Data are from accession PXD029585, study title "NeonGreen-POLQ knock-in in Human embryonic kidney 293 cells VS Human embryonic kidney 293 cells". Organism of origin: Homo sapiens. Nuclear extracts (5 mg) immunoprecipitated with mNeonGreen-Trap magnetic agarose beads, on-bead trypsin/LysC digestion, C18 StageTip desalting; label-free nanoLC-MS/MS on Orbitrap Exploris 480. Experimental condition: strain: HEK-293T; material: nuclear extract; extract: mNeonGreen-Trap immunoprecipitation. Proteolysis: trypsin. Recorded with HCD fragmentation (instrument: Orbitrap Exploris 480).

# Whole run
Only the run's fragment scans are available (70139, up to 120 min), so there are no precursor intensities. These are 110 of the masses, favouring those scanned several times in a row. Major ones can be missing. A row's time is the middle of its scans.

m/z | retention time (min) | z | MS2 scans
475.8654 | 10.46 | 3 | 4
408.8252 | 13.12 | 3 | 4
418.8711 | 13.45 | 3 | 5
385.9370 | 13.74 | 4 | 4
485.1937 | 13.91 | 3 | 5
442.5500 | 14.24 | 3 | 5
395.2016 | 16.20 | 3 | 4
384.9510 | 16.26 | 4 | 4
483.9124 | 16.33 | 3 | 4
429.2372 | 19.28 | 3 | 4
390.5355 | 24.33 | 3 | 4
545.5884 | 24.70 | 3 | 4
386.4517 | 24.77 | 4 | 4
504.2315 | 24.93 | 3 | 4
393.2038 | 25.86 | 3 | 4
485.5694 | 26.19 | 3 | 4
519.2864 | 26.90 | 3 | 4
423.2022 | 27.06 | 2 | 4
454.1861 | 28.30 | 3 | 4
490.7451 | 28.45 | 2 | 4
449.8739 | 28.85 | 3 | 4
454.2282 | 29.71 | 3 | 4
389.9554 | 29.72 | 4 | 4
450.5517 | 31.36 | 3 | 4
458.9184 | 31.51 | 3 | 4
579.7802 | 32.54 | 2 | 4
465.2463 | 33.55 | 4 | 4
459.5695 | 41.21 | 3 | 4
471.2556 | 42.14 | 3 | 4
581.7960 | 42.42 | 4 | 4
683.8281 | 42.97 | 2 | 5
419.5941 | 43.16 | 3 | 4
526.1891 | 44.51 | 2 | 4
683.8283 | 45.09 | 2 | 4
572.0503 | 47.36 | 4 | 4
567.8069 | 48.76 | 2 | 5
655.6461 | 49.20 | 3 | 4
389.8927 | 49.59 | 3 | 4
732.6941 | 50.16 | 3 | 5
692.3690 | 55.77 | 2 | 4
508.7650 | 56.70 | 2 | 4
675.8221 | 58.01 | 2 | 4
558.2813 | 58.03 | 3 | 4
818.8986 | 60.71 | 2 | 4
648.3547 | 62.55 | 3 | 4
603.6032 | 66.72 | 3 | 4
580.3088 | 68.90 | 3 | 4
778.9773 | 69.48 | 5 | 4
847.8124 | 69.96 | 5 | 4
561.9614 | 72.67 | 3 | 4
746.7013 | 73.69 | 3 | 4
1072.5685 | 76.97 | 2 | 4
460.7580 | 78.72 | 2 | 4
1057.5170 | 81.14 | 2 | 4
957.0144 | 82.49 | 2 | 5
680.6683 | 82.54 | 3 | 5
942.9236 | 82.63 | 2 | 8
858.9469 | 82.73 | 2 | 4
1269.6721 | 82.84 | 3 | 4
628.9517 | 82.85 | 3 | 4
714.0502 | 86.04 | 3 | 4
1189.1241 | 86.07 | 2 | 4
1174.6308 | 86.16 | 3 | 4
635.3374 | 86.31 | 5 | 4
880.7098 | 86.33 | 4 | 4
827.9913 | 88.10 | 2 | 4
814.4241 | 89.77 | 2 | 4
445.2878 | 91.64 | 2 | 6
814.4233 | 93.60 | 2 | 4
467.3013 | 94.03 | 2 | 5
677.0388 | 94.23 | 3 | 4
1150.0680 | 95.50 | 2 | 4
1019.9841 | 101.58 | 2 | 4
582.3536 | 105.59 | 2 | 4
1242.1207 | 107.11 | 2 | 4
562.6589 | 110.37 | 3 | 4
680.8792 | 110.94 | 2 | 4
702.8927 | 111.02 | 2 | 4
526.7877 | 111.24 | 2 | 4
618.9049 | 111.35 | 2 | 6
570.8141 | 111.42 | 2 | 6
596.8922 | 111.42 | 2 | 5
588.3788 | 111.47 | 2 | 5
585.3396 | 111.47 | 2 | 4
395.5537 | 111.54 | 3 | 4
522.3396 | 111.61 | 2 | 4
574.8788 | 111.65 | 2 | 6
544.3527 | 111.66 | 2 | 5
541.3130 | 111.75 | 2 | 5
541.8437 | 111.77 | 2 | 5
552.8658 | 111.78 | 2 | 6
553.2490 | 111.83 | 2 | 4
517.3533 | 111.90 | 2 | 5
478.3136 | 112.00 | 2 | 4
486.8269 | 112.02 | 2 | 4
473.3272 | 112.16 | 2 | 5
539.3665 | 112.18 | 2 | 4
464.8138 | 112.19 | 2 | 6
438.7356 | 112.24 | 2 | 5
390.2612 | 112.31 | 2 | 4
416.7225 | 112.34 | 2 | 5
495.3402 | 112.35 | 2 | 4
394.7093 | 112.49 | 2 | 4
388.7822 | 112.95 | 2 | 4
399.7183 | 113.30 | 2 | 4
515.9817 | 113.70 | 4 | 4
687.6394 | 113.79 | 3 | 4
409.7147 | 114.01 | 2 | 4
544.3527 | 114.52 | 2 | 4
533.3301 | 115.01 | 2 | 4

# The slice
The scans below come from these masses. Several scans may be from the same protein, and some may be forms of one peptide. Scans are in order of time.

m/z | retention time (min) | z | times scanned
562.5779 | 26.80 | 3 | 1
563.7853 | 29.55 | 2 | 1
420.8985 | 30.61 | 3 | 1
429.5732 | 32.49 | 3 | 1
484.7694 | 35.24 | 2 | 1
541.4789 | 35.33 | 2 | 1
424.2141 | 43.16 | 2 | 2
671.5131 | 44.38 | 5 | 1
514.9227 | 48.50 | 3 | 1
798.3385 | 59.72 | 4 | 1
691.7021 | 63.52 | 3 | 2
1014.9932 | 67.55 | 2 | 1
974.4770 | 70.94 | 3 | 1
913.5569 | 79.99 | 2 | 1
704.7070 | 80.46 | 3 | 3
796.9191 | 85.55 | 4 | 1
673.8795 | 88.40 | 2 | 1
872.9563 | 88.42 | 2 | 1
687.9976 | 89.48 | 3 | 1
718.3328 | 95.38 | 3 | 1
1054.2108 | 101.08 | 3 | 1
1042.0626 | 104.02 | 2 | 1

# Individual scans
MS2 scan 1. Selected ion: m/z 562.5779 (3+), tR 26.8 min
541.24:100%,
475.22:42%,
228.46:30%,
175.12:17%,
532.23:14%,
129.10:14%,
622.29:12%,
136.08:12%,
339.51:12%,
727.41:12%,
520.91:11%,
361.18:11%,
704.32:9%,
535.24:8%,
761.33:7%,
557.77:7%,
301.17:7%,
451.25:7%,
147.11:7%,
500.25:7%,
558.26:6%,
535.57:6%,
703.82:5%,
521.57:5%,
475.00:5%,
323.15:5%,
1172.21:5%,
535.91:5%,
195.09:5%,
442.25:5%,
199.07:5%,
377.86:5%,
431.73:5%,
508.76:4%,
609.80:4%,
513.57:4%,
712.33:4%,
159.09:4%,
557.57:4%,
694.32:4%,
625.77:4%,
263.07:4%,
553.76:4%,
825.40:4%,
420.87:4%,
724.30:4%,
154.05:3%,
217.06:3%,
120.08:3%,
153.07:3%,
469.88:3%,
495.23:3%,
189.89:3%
Proposed sequence: M[Oxidation]DYEDDRLRDGER - 0.90
From: Matrin-3 (MATR3, P43243)
Marked peaks: 136.08 -> Y immonium; 175.12 -> y1; 199.07 -> b2-CH4SO; 361.18 -> y3; 420.87 -> y10³⁺; 442.25 -> y7-H2O²⁺; 451.25 -> y7²⁺; 475.22 -> y11³⁺; 500.25 -> y8-NH3²⁺; 508.76 -> y8²⁺; 513.57 -> y12³⁺; 541.24 -> parent-CH4SO³⁺; 557.77 -> y9-NH3²⁺; 622.29 -> y10-NH3²⁺; 703.82 -> y11-NH3²⁺; 704.32 -> y11-NH3²⁺+i; 712.33 -> y11²⁺; 761.33 -> y12-NH3²⁺

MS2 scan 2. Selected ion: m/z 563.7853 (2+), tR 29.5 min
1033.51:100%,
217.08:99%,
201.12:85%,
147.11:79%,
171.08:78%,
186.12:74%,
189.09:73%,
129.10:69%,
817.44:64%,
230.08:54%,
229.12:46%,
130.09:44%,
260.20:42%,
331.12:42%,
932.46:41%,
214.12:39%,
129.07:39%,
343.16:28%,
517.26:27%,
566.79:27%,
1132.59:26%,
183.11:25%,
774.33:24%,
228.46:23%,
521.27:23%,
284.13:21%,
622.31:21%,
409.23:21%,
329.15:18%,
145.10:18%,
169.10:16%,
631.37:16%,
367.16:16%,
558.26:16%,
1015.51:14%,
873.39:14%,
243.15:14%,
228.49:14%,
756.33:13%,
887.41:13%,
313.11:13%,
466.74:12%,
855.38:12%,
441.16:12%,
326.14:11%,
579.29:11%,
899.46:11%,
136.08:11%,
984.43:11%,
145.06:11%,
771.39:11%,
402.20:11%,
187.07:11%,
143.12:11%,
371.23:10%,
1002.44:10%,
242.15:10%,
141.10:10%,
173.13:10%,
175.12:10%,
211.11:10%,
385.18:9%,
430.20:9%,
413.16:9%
Proposed sequence: no peptide assigned
A peptide near this m/z would explain some peaks: TDNVEVTDGENKEIK (3+), giving 147.11 -> y1; 217.08 -> b2; 260.20 -> y2; 331.12 -> b3; 817.44 -> y7; 932.46 -> y8; 1033.51 -> y9; 1132.59 -> y10

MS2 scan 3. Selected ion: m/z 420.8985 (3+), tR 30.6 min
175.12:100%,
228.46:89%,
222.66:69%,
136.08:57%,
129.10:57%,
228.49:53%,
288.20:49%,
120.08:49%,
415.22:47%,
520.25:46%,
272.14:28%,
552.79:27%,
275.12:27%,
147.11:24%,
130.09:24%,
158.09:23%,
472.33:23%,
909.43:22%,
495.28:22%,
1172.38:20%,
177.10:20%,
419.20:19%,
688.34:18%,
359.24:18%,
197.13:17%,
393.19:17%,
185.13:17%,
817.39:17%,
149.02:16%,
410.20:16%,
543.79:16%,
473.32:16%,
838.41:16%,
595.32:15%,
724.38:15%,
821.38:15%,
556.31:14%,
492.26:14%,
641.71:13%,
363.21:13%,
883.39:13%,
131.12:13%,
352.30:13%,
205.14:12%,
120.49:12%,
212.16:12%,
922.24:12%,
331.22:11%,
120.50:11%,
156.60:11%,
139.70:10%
Proposed sequence: RDFTPAELRR - 0.99
From: Membrane-associated progesterone receptor component 1 (PGRMC1, O00264)
Marked peaks: 120.08 -> F immonium; 158.09 -> y1-NH3; 175.12 -> y1; 222.66 -> y3²⁺; 272.14 -> b2; 331.22 -> y2; 415.22 -> parent-NH3³⁺; 419.20 -> b3; 495.28 -> y8²⁺; 520.25 -> b4; 543.79 -> b9²⁺; 552.79 -> y9²⁺; 556.31 -> y4-NH3; 688.34 -> b6; 817.39 -> b7

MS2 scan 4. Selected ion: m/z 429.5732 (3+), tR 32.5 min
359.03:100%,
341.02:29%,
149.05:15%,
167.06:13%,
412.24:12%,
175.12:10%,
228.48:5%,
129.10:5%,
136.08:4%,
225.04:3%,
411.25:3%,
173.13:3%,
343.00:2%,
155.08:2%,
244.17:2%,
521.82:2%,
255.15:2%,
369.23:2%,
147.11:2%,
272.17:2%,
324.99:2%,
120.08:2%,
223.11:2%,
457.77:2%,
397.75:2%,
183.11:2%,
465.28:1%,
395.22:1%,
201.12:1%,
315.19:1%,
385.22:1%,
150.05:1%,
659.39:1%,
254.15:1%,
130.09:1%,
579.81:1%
Proposed sequence: unknown

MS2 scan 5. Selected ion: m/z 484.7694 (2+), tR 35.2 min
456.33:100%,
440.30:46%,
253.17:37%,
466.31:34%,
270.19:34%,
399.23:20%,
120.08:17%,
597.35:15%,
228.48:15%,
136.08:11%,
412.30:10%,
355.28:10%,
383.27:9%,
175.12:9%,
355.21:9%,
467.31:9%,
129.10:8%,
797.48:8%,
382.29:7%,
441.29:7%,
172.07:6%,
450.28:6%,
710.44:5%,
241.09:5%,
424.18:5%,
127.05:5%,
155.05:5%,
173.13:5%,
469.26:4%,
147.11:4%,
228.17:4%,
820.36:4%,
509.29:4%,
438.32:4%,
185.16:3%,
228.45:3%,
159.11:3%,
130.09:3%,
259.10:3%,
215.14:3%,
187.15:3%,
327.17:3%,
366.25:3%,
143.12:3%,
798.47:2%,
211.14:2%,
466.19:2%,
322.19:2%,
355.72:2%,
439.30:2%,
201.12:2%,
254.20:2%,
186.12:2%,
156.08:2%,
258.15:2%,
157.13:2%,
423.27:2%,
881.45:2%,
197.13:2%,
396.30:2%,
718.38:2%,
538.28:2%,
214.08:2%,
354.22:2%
Proposed sequence: GNSLFFRK - 0.99
From: Mitochondrial carrier homolog 2 (MTCH2, Q9Y6C9)
Marked peaks: 120.08 -> F immonium; 129.10 -> y1-H2O; 130.09 -> y1-NH3; 147.11 -> y1; 155.05 -> b2-NH3; 172.07 -> b2; 241.09 -> b3-H2O; 259.10 -> b3; 355.72 -> y5²⁺; 399.23 -> y6²⁺; 450.28 -> y3; 597.35 -> y4; 710.44 -> y5; 797.48 -> y6

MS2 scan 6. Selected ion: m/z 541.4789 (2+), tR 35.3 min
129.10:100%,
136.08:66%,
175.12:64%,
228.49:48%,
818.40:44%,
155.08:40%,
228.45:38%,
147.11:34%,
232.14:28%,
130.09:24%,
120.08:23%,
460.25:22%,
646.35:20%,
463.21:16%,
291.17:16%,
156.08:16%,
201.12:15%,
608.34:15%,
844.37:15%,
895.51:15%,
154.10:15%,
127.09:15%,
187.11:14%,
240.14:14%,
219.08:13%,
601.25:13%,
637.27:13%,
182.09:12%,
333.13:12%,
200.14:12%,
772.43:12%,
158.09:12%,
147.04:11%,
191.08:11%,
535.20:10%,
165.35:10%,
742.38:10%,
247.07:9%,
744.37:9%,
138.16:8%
Proposed sequence: unknown

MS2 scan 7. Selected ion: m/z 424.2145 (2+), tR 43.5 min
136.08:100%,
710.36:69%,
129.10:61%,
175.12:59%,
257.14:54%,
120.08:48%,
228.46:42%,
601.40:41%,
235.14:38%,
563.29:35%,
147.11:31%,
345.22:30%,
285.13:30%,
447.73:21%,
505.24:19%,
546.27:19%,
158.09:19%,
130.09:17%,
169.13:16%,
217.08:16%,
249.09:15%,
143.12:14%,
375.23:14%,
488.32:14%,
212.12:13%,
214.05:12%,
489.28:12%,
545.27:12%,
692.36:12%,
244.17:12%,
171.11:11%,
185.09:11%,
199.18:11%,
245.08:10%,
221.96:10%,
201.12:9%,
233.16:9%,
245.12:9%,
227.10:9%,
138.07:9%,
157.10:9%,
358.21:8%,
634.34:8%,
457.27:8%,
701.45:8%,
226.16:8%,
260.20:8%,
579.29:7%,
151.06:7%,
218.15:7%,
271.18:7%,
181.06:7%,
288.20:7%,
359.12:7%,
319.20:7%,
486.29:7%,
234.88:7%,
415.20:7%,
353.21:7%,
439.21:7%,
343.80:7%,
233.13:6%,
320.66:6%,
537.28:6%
Proposed sequence: HFGMLSR - 0.65
From: Hsp90 co-chaperone Cdc37-like 1 (CDC37L1, Q7L3B6), if the peptide is right
Marked peaks: 120.08 -> F immonium; 158.09 -> y1-NH3; 175.12 -> y1; 245.12 -> y2-NH3; 257.14 -> a2; 285.13 -> b2; 358.21 -> y3-NH3; 375.23 -> y3; 415.20 -> parent-H2O²⁺; 546.27 -> y5-NH3; 563.29 -> y5; 692.36 -> y6-H2O; 710.36 -> y6

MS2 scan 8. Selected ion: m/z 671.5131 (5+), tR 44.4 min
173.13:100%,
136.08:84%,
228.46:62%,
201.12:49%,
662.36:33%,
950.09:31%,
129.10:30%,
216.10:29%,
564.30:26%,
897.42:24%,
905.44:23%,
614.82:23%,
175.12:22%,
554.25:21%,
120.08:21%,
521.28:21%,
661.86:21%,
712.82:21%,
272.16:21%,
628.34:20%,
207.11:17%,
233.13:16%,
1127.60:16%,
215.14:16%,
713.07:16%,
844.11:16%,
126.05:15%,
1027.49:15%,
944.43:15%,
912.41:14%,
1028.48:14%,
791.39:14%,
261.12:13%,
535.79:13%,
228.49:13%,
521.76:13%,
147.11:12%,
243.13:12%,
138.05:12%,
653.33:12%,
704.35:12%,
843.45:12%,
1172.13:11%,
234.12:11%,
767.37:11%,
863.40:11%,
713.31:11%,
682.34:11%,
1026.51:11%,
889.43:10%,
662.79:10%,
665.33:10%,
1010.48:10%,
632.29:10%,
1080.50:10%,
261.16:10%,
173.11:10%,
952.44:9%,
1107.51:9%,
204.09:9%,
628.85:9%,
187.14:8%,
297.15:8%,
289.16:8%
Proposed sequence: SLAAYPYMSHSQHSPYLQSYHNSSAAAQTR - 0.90
From: Isoform 2 of Homeobox protein DLX-6 (DLX6, P56179-2)
Marked peaks: 136.08 -> Y immonium; 173.13 -> a2; 175.12 -> y1; 201.12 -> b2; 272.16 -> b3; 521.76 -> y10²⁺; 767.37 -> y14²⁺; 791.39 -> y8; 863.40 -> y23³⁺; 897.42 -> b8; 905.44 -> y9; 950.09 -> y25³⁺

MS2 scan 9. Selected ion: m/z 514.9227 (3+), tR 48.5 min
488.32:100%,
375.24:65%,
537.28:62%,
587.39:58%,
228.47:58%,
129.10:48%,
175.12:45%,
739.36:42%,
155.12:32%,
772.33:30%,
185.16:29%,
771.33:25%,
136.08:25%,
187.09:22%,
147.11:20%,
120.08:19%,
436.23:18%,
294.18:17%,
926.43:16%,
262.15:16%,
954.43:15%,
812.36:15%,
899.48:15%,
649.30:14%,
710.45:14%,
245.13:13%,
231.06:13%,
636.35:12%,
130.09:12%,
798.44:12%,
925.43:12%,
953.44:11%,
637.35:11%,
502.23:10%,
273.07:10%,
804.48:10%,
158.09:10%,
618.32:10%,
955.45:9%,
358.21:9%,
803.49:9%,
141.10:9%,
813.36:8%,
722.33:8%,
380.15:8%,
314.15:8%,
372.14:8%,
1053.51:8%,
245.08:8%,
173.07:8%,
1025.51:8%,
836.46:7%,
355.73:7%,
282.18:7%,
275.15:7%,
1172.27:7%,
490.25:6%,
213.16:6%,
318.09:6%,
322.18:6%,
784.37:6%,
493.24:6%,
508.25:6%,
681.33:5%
Proposed sequence: RETDFYLQSVER - 0.99
From: Activator of basal transcription 1 (ABT1, Q9ULW3)
Marked peaks: 120.08 -> F immonium; 136.08 -> Y immonium; 158.09 -> y1-NH3; 175.12 -> y1; 490.25 -> y4; 502.23 -> b4; 618.32 -> y5; 649.30 -> b5; 812.36 -> b6; 925.43 -> b7; 1025.51 -> a8; 1053.51 -> b8

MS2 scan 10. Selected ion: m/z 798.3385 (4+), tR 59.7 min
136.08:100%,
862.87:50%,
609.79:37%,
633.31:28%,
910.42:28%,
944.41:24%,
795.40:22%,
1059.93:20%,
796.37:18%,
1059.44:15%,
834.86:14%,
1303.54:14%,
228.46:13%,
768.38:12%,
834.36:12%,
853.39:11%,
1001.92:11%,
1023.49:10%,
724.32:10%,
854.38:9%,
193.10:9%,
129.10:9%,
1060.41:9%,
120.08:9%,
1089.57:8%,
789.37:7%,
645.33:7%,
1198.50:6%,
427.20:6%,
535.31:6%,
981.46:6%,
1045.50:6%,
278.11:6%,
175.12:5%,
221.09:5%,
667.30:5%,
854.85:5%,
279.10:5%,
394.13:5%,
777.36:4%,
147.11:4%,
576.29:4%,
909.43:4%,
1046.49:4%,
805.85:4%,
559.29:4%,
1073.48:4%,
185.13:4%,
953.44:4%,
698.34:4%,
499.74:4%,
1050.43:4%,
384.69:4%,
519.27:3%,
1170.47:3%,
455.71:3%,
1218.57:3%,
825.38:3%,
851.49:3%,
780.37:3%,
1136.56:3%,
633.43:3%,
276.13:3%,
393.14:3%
Proposed sequence: R[Methyl]GAYGGGYGGYDDYGGYNDGYGFGSDRFGR - 0.80
From: Heterogeneous nuclear ribonucleoprotein H2 (HNRNPH2, P55795), if the peptide is right
Marked peaks: 120.08 -> F immonium; 136.08 -> Y immonium; 175.12 -> y1; 193.10 -> YG-CO internal; 221.09 -> YG internal; 278.11 -> YN internal; 279.10 -> YD internal; 393.14 -> YND internal; 394.13 -> YDD internal; 427.20 -> b9²⁺; 455.71 -> b10²⁺; 499.74 -> y9²⁺; 519.27 -> b5; 535.31 -> y4; 576.29 -> b6; 609.79 -> y11²⁺; 633.31 -> b7; 667.30 -> y12²⁺; 724.32 -> y13²⁺; 768.38 -> a8; 777.36 -> y7-NH3; 796.37 -> b8; 805.85 -> y14²⁺; 834.36 -> y15²⁺; 834.86 -> y15²⁺+i; 853.39 -> b9; 862.87 -> y16²⁺; 910.42 -> b10; 944.41 -> y17²⁺; 981.46 -> y9-NH3; 1001.92 -> y18²⁺; 1050.43 -> y19-H2O²⁺; 1059.44 -> y19²⁺; 1073.48 -> b11; 1218.57 -> y11; 1303.54 -> b13

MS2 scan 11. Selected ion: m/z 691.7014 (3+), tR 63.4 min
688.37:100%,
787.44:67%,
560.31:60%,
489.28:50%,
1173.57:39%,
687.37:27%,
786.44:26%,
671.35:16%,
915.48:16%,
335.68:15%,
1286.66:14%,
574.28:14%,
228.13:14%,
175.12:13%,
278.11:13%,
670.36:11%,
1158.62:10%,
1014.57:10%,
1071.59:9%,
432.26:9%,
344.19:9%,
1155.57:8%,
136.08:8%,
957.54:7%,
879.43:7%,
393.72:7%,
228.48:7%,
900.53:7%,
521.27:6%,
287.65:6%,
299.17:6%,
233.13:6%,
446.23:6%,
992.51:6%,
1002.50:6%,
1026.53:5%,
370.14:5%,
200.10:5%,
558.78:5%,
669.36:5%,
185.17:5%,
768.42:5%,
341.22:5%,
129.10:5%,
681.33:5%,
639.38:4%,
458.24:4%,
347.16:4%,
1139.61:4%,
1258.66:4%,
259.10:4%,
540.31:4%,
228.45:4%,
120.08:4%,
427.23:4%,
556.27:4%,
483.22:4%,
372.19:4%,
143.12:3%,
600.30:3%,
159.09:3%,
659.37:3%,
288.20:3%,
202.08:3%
Proposed sequence: SDKELEKLDDIVQHIYK - 0.90
From: Sperm-associated antigen 5 (SPAG5, Q96R06)
Marked peaks: 129.10 -> y1-H2O; 136.08 -> Y immonium; 228.13 -> VQ internal; 341.22 -> IVQ internal; 560.31 -> y4; 671.35 -> y5-NH3; 688.37 -> y5; 787.44 -> y6; 900.53 -> y7

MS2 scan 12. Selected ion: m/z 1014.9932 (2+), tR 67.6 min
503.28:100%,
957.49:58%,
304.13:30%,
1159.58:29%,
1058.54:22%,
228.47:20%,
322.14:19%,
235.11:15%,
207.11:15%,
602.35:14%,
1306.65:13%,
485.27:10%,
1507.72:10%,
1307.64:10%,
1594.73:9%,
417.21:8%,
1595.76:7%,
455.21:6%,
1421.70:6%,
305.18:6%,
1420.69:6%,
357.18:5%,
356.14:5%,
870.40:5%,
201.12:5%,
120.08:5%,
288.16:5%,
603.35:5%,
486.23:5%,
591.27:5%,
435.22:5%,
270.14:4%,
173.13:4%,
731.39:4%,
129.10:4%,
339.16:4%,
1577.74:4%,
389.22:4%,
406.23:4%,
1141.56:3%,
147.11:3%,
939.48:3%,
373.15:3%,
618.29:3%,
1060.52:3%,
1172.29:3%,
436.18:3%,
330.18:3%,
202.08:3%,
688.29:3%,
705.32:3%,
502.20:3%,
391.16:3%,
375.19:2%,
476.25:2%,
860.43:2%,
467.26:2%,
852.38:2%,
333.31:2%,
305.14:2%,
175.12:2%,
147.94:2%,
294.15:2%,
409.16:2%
Proposed sequence: SFSLSSNFTTPEEVPTGTK - 0.99
From: Zinc finger protein with KRAB and SCAN domains 1 (ZKSCAN1, P17029)
Marked peaks: 120.08 -> F immonium; 129.10 -> y1-H2O; 147.11 -> y1; 173.13 -> SL-CO internal; 201.12 -> SL internal; 202.08 -> SN internal; 207.11 -> a2; 235.11 -> b2; 288.16 -> y3-NH3; 294.15 -> a3; 304.13 -> b3-H2O; 305.18 -> y3; 322.14 -> b3; 356.14 -> PEE internal; 357.18 -> PTGT internal; 375.19 -> SLSS internal; 406.23 -> y4; 417.21 -> b4-H2O; 435.22 -> b4; 436.18 -> SSNF internal; 455.21 -> PEEV internal; 485.27 -> y5-H2O; 503.28 -> y5; 591.27 -> b6-H2O; 602.35 -> y6; 705.32 -> b7-H2O; 731.39 -> y7; 852.38 -> b8-H2O; 860.43 -> y8; 870.40 -> b8; 939.48 -> y9-H2O; 957.49 -> y9; 1058.54 -> y10; 1141.56 -> y11-H2O; 1159.58 -> y11; 1306.65 -> y12; 1420.69 -> y13; 1421.70 -> y13+i; 1507.72 -> y14; 1577.74 -> y15-NH3

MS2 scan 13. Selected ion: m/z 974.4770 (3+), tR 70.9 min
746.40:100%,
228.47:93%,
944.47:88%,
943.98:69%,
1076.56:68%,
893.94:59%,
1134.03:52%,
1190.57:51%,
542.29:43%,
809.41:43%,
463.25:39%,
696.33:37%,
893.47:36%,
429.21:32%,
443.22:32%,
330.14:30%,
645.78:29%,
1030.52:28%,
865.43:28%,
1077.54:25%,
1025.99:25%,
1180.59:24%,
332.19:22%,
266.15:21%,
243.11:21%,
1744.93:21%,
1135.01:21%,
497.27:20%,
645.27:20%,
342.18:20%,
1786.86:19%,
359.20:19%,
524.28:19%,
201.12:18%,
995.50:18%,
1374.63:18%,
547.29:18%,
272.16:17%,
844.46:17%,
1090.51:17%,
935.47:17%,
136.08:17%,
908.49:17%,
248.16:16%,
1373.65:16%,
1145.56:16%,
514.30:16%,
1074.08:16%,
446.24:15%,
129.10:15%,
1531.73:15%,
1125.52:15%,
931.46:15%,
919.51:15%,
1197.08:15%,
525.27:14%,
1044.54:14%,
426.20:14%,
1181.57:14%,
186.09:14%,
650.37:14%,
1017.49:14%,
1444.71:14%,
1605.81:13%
Proposed sequence: LSGGQVLSEYTGPTSADLDHFPSVSQTK - 0.99
From: E3 ubiquitin-protein ligase RNF169 (RNF169, Q8NCN4)
Marked peaks: 129.10 -> y1-H2O; 136.08 -> Y immonium; 186.09 -> GQ internal; 201.12 -> b2; 243.11 -> GGQ internal; 248.16 -> y2; 330.14 -> SGGQ internal; 342.18 -> GGQV internal; 426.20 -> b5-NH3; 443.22 -> b5; 463.25 -> y4; 514.30 -> a6; 524.28 -> b6-H2O; 525.27 -> b6-NH3; 542.29 -> b6; 746.40 -> y7; 865.43 -> y16²⁺; 893.47 -> y8; 893.94 -> y17²⁺; 935.47 -> y18-H2O²⁺; 944.47 -> y18²⁺; 1017.49 -> b10-NH3; 1025.99 -> y19²⁺; 1030.52 -> y9; 1090.51 -> y20²⁺; 1125.52 -> y21-NH3²⁺; 1134.03 -> y21²⁺; 1145.56 -> y10; 1181.57 -> y22-H2O²⁺; 1190.57 -> y22²⁺; 1373.65 -> y12; 1444.71 -> y13; 1531.73 -> y14; 1786.86 -> y17
Probably mixed in: TAVVQTTPPHDLAATQIPPAPPSPSIQGQSVLSYSPSR (4+), giving 272.16 -> b3; 359.20 -> y3; 446.24 -> y4; 696.33 -> y6; 908.49 -> y8; 1180.59 -> y11; 1605.81 -> y15; 1744.93 -> b17

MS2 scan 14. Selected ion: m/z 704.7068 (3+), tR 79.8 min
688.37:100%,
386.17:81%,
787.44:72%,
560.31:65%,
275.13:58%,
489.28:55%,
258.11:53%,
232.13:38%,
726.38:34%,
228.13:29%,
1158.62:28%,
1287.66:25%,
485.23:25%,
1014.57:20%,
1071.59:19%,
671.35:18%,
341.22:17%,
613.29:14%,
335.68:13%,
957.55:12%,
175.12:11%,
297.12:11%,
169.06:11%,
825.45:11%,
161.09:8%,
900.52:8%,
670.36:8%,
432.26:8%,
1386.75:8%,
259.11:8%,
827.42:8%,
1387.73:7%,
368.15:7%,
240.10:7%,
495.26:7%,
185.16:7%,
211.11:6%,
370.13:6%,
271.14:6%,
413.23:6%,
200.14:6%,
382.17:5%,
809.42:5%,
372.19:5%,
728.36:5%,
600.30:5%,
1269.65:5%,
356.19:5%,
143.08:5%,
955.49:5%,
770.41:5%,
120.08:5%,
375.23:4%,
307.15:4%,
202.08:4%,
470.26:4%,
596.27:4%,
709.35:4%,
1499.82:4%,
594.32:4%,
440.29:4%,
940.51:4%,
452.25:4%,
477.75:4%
Proposed sequence: unidentified

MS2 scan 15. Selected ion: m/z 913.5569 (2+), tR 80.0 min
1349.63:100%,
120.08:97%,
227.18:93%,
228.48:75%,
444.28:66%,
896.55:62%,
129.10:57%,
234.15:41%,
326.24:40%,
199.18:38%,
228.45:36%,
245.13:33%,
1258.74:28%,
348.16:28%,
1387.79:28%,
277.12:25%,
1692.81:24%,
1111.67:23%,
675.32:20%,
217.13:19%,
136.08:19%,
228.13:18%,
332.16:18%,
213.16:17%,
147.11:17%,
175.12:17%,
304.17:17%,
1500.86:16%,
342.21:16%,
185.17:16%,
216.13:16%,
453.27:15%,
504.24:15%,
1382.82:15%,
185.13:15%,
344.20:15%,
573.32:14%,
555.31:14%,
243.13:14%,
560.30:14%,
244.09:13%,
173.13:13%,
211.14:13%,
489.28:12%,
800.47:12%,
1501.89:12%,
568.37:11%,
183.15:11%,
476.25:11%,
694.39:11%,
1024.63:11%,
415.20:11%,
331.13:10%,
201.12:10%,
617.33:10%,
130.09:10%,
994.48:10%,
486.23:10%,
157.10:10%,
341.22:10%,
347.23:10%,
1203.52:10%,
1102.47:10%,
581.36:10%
Proposed sequence: none found
A peptide near this m/z would explain some peaks: GVFEAIVDQSPFVPEETMEEQKTK (3+), giving 147.11 -> y1; 157.10 -> b2; 304.17 -> b3; 617.33 -> b6; 994.48 -> y8; 1349.63 -> y11; 1692.81 -> y14

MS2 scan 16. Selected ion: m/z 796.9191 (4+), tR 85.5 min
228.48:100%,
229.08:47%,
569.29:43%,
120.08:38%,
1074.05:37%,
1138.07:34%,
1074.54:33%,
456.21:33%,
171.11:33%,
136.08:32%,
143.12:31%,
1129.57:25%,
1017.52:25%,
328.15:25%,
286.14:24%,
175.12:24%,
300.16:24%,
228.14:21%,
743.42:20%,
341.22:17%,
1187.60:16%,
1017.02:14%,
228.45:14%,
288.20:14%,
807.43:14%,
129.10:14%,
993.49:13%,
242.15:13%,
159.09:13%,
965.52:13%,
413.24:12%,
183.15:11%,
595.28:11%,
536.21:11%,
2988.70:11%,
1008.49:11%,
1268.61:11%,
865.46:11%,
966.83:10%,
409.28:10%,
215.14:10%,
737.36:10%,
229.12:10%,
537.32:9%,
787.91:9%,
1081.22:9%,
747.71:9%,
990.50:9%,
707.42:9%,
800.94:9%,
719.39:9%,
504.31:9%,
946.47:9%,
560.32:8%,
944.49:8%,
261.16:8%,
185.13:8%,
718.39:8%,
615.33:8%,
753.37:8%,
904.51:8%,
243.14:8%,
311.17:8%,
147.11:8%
Proposed sequence: AVELLGDIVQNCSLEDSQIEKERDVILR - 0.90
From: Cytochrome b-c1 complex subunit 1, mitochondrial (UQCRC1, P31930)
Marked peaks: 143.12 -> a2; 171.11 -> b2; 175.12 -> y1; 286.14 -> LGD internal; 288.20 -> y2; 300.16 -> b3; 341.22 -> IVQ internal; 413.24 -> b4; 743.42 -> y12²⁺; 800.94 -> y13²⁺; 865.46 -> y14²⁺; 965.52 -> y16²⁺; 1017.02 -> y17²⁺; 1017.52 -> y17²⁺+i; 1074.05 -> y18²⁺; 1129.57 -> y19-NH3²⁺; 1138.07 -> y19²⁺

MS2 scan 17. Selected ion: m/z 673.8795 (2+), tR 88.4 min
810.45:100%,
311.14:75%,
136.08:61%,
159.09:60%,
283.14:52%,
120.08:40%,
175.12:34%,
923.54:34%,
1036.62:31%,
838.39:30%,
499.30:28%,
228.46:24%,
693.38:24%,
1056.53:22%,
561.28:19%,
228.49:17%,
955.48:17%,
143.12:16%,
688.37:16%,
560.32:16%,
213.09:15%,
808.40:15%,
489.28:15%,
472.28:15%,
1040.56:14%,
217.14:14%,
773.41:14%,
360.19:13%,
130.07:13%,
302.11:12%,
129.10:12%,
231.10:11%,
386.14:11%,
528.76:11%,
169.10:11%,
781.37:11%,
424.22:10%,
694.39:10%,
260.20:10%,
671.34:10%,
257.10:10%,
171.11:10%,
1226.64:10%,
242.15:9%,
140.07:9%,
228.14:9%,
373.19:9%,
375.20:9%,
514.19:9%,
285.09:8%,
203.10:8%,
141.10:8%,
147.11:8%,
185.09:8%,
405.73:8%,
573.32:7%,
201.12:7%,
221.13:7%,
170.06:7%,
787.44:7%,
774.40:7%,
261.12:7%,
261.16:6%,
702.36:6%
Proposed sequence: YFILPYVIYR - 0.90
From: Dol-P-Glc:Glc(2)Man(9)GlcNAc(2)-PP-Dol alpha-1,2-glucosyltransferase (ALG10, Q5BKT4) (or a close relative)
Marked peaks: 120.08 -> F immonium; 136.08 -> Y immonium; 175.12 -> y1; 283.14 -> a2; 311.14 -> b2; 360.19 -> PYV internal; 405.73 -> y6²⁺; 424.22 -> b3; 810.45 -> y6; 923.54 -> y7; 1036.62 -> y8

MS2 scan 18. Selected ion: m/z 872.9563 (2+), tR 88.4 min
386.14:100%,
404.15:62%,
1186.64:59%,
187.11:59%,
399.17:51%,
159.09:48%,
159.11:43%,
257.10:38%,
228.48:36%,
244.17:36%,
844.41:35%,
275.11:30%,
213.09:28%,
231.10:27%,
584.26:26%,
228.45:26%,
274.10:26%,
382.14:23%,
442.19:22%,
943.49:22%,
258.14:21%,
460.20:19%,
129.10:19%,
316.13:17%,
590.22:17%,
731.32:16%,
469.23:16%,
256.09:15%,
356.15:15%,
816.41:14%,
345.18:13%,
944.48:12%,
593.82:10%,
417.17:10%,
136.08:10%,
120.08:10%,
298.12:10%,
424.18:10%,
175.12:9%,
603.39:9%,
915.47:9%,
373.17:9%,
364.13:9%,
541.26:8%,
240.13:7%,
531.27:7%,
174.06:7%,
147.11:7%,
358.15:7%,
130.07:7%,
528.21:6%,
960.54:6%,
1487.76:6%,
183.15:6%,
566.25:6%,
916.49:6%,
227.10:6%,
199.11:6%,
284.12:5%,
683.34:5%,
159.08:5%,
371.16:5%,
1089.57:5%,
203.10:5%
Proposed sequence: SVASDVPEELDFLVPK - 0.99
From: Zinc finger protein 638 (ZNF638, Q14966)
Marked peaks: 120.08 -> F immonium; 129.10 -> y1-H2O; 147.11 -> y1; 159.11 -> a2; 187.11 -> b2; 240.13 -> b3-H2O; 244.17 -> y2; 256.09 -> ASD-H2O internal; 258.14 -> b3; 274.10 -> ASD internal; 345.18 -> b4; 356.15 -> PEE internal; 373.17 -> VASD internal; 442.19 -> b5-H2O; 460.20 -> b5; 469.23 -> PEEL internal; 541.26 -> b6-H2O; 584.26 -> PEELD internal; 593.82 -> y10²⁺; 603.39 -> y5; 731.32 -> PEELDF internal; 960.54 -> y8; 1186.64 -> y10; 1487.76 -> y13

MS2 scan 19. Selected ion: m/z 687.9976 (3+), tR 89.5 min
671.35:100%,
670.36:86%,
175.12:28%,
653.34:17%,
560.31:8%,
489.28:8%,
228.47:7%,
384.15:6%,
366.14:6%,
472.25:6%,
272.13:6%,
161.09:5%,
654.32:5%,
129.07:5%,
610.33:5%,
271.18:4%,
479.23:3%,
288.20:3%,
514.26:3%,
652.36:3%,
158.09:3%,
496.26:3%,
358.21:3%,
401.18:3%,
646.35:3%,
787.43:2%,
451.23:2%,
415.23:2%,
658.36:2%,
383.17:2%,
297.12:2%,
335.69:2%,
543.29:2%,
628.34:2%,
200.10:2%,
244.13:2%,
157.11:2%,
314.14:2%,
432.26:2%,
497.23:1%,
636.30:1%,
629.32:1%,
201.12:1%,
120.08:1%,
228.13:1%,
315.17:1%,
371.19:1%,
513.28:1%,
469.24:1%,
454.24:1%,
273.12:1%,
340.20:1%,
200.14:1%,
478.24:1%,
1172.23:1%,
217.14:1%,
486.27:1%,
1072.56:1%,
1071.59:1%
Proposed sequence: no reliable match

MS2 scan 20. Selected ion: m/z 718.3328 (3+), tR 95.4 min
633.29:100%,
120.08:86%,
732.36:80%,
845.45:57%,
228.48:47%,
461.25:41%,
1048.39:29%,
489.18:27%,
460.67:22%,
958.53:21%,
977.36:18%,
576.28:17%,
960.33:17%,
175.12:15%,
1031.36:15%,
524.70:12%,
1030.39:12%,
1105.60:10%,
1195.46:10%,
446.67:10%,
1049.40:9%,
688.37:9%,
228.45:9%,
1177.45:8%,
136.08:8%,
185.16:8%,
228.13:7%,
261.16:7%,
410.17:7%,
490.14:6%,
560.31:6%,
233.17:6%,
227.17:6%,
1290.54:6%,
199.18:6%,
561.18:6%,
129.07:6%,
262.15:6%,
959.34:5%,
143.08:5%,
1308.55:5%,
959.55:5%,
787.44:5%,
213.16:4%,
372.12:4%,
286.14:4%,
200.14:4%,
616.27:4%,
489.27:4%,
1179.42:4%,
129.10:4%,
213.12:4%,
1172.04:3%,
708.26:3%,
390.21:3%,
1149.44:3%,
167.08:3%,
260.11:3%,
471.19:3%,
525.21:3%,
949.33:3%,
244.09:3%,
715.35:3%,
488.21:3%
Proposed sequence: QM[Oxidation]EVCE[Dehydrated]VCGAFLIVGDAQSR - 0.45 or QM[Oxidation]E[Dehydrated]VCEVCGAFLIVGDAQSR - 0.40
Localization is not certain.
From: Luc7-like protein 3 (LUC7L3, O95232)
Marked peaks for the first candidate: 120.08 -> F immonium; 129.07 -> GA internal; 175.12 -> y1; 185.16 -> IV-CO internal; 199.18 -> LI-CO internal; 213.16 -> IV internal; 227.17 -> LI internal; 233.17 -> FL-CO internal; 244.09 -> GDA internal; 261.16 -> FL internal; 262.15 -> y2; 390.21 -> y3; 461.25 -> y4; 576.28 -> y5; 616.27 -> y6-NH3; 633.29 -> y6; 732.36 -> y7; 845.45 -> y8; 958.53 -> y9; 959.34 -> b9-H2O; 960.33 -> b9-NH3; 977.36 -> b9; 1031.36 -> b10-NH3; 1048.39 -> b10; 1105.60 -> y10; 1177.45 -> b11-H2O; 1195.46 -> b11

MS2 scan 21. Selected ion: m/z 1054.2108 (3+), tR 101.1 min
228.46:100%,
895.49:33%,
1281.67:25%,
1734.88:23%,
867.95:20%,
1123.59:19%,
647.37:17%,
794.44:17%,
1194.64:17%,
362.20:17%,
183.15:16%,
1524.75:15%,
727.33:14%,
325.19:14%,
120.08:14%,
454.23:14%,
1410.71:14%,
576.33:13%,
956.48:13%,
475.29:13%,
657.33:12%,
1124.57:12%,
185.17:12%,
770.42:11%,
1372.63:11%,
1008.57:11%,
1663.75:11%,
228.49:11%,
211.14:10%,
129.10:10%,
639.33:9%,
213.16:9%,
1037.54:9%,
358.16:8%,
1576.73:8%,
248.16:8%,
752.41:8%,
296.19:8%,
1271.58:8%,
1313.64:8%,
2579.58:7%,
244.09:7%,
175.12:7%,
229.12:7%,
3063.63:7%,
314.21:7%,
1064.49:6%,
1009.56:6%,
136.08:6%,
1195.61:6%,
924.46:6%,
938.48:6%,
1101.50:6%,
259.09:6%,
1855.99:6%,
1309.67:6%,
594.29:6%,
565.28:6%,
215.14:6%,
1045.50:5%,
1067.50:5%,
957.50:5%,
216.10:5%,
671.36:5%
Proposed sequence: LVTVDEIGEVEELPLNESADITFATLNTK - 0.99
From: Zinc finger protein 638 (ZNF638, Q14966)
Marked peaks: 120.08 -> F immonium; 129.10 -> y1-H2O; 183.15 -> LP-CO internal; 185.17 -> a2; 211.14 -> LP internal; 213.16 -> b2; 216.10 -> NT internal; 229.12 -> EV internal; 244.09 -> NE internal; 248.16 -> y2; 259.09 -> EE internal; 296.19 -> b3-H2O; 314.21 -> b3; 325.19 -> PLN internal; 358.16 -> DEI internal; 362.20 -> y3; 454.23 -> PLNE internal; 475.29 -> y4; 576.33 -> y5; 639.33 -> b6-H2O; 647.37 -> y6; 752.41 -> b7-H2O; 770.42 -> b7; 794.44 -> y7; 867.95 -> y16²⁺; 895.49 -> y8; 938.48 -> b9-H2O; 956.48 -> b9; 1008.57 -> y9; 1037.54 -> b10-H2O; 1123.59 -> y10; 1194.64 -> y11; 1281.67 -> y12; 1313.64 -> b12; 1410.71 -> y13; 1524.75 -> y14; 1734.88 -> y16

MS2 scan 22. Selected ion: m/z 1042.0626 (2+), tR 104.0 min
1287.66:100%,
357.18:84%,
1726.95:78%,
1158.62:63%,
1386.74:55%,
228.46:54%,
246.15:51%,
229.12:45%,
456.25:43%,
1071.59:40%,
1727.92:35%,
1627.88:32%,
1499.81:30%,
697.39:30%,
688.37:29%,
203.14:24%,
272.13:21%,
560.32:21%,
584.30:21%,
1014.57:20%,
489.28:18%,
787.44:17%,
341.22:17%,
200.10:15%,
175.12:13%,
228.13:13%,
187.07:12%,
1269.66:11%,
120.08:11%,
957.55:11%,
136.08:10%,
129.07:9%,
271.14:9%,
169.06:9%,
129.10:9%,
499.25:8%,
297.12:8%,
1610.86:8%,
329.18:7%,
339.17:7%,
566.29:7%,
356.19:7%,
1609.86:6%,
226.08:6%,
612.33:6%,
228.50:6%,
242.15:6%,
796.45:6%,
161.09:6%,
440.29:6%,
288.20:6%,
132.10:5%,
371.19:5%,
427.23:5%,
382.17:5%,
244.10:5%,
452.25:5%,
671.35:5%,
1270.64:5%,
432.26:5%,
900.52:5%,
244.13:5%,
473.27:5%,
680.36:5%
Proposed sequence: no confident match

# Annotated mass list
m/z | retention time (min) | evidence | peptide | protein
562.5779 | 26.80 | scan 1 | M[Oxidation]DYEDDRLRDGER | MATR3
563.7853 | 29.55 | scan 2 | not assigned | -
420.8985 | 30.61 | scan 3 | RDFTPAELRR | PGRMC1
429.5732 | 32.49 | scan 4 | not assigned | -
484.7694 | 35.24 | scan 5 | GNSLFFRK | MTCH2
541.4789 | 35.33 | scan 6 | not assigned | -
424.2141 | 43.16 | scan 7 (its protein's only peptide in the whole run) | HFGMLSR (uncertain) | CDC37L1, if the peptide is right (rests on one peptide)
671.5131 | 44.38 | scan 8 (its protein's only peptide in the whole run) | SLAAYPYMSHSQHSPYLQSYHNSSAAAQTR | DLX6 (rests on one peptide)
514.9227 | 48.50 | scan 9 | RETDFYLQSVER | ABT1
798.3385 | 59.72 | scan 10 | R[Methyl]GAYGGGYGGYDDYGGYNDGYGFGSDRFGR (uncertain) | HNRNPH2, if the peptide is right
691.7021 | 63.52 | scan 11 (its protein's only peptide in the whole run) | SDKELEKLDDIVQHIYK | SPAG5 (rests on one peptide)
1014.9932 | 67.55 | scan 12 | SFSLSSNFTTPEEVPTGTK | ZKSCAN1
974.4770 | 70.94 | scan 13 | LSGGQVLSEYTGPTSADLDHFPSVSQTK | RNF169
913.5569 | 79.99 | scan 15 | not assigned | -
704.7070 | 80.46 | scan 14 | not assigned | -
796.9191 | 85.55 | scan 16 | AVELLGDIVQNCSLEDSQIEKERDVILR | UQCRC1
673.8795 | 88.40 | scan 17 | YFILPYVIYR | ALG10 (or a close relative)
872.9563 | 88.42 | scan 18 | SVASDVPEELDFLVPK | ZNF638
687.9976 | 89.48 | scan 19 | not assigned | -
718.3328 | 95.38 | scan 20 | QM[Oxidation]EVCE[Dehydrated]VCGAFLIVGDAQSR (site uncertain) | LUC7L3
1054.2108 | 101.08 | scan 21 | LVTVDEIGEVEELPLNESADITFATLNTK | ZNF638
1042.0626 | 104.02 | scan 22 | not assigned | -

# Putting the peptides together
- Scans 18 and 21: 2 peptides of Zinc finger protein 638 (ZNF638, Q14966). These scans cover residues 1680-1708 and 1910-1925 of its 1978 residues.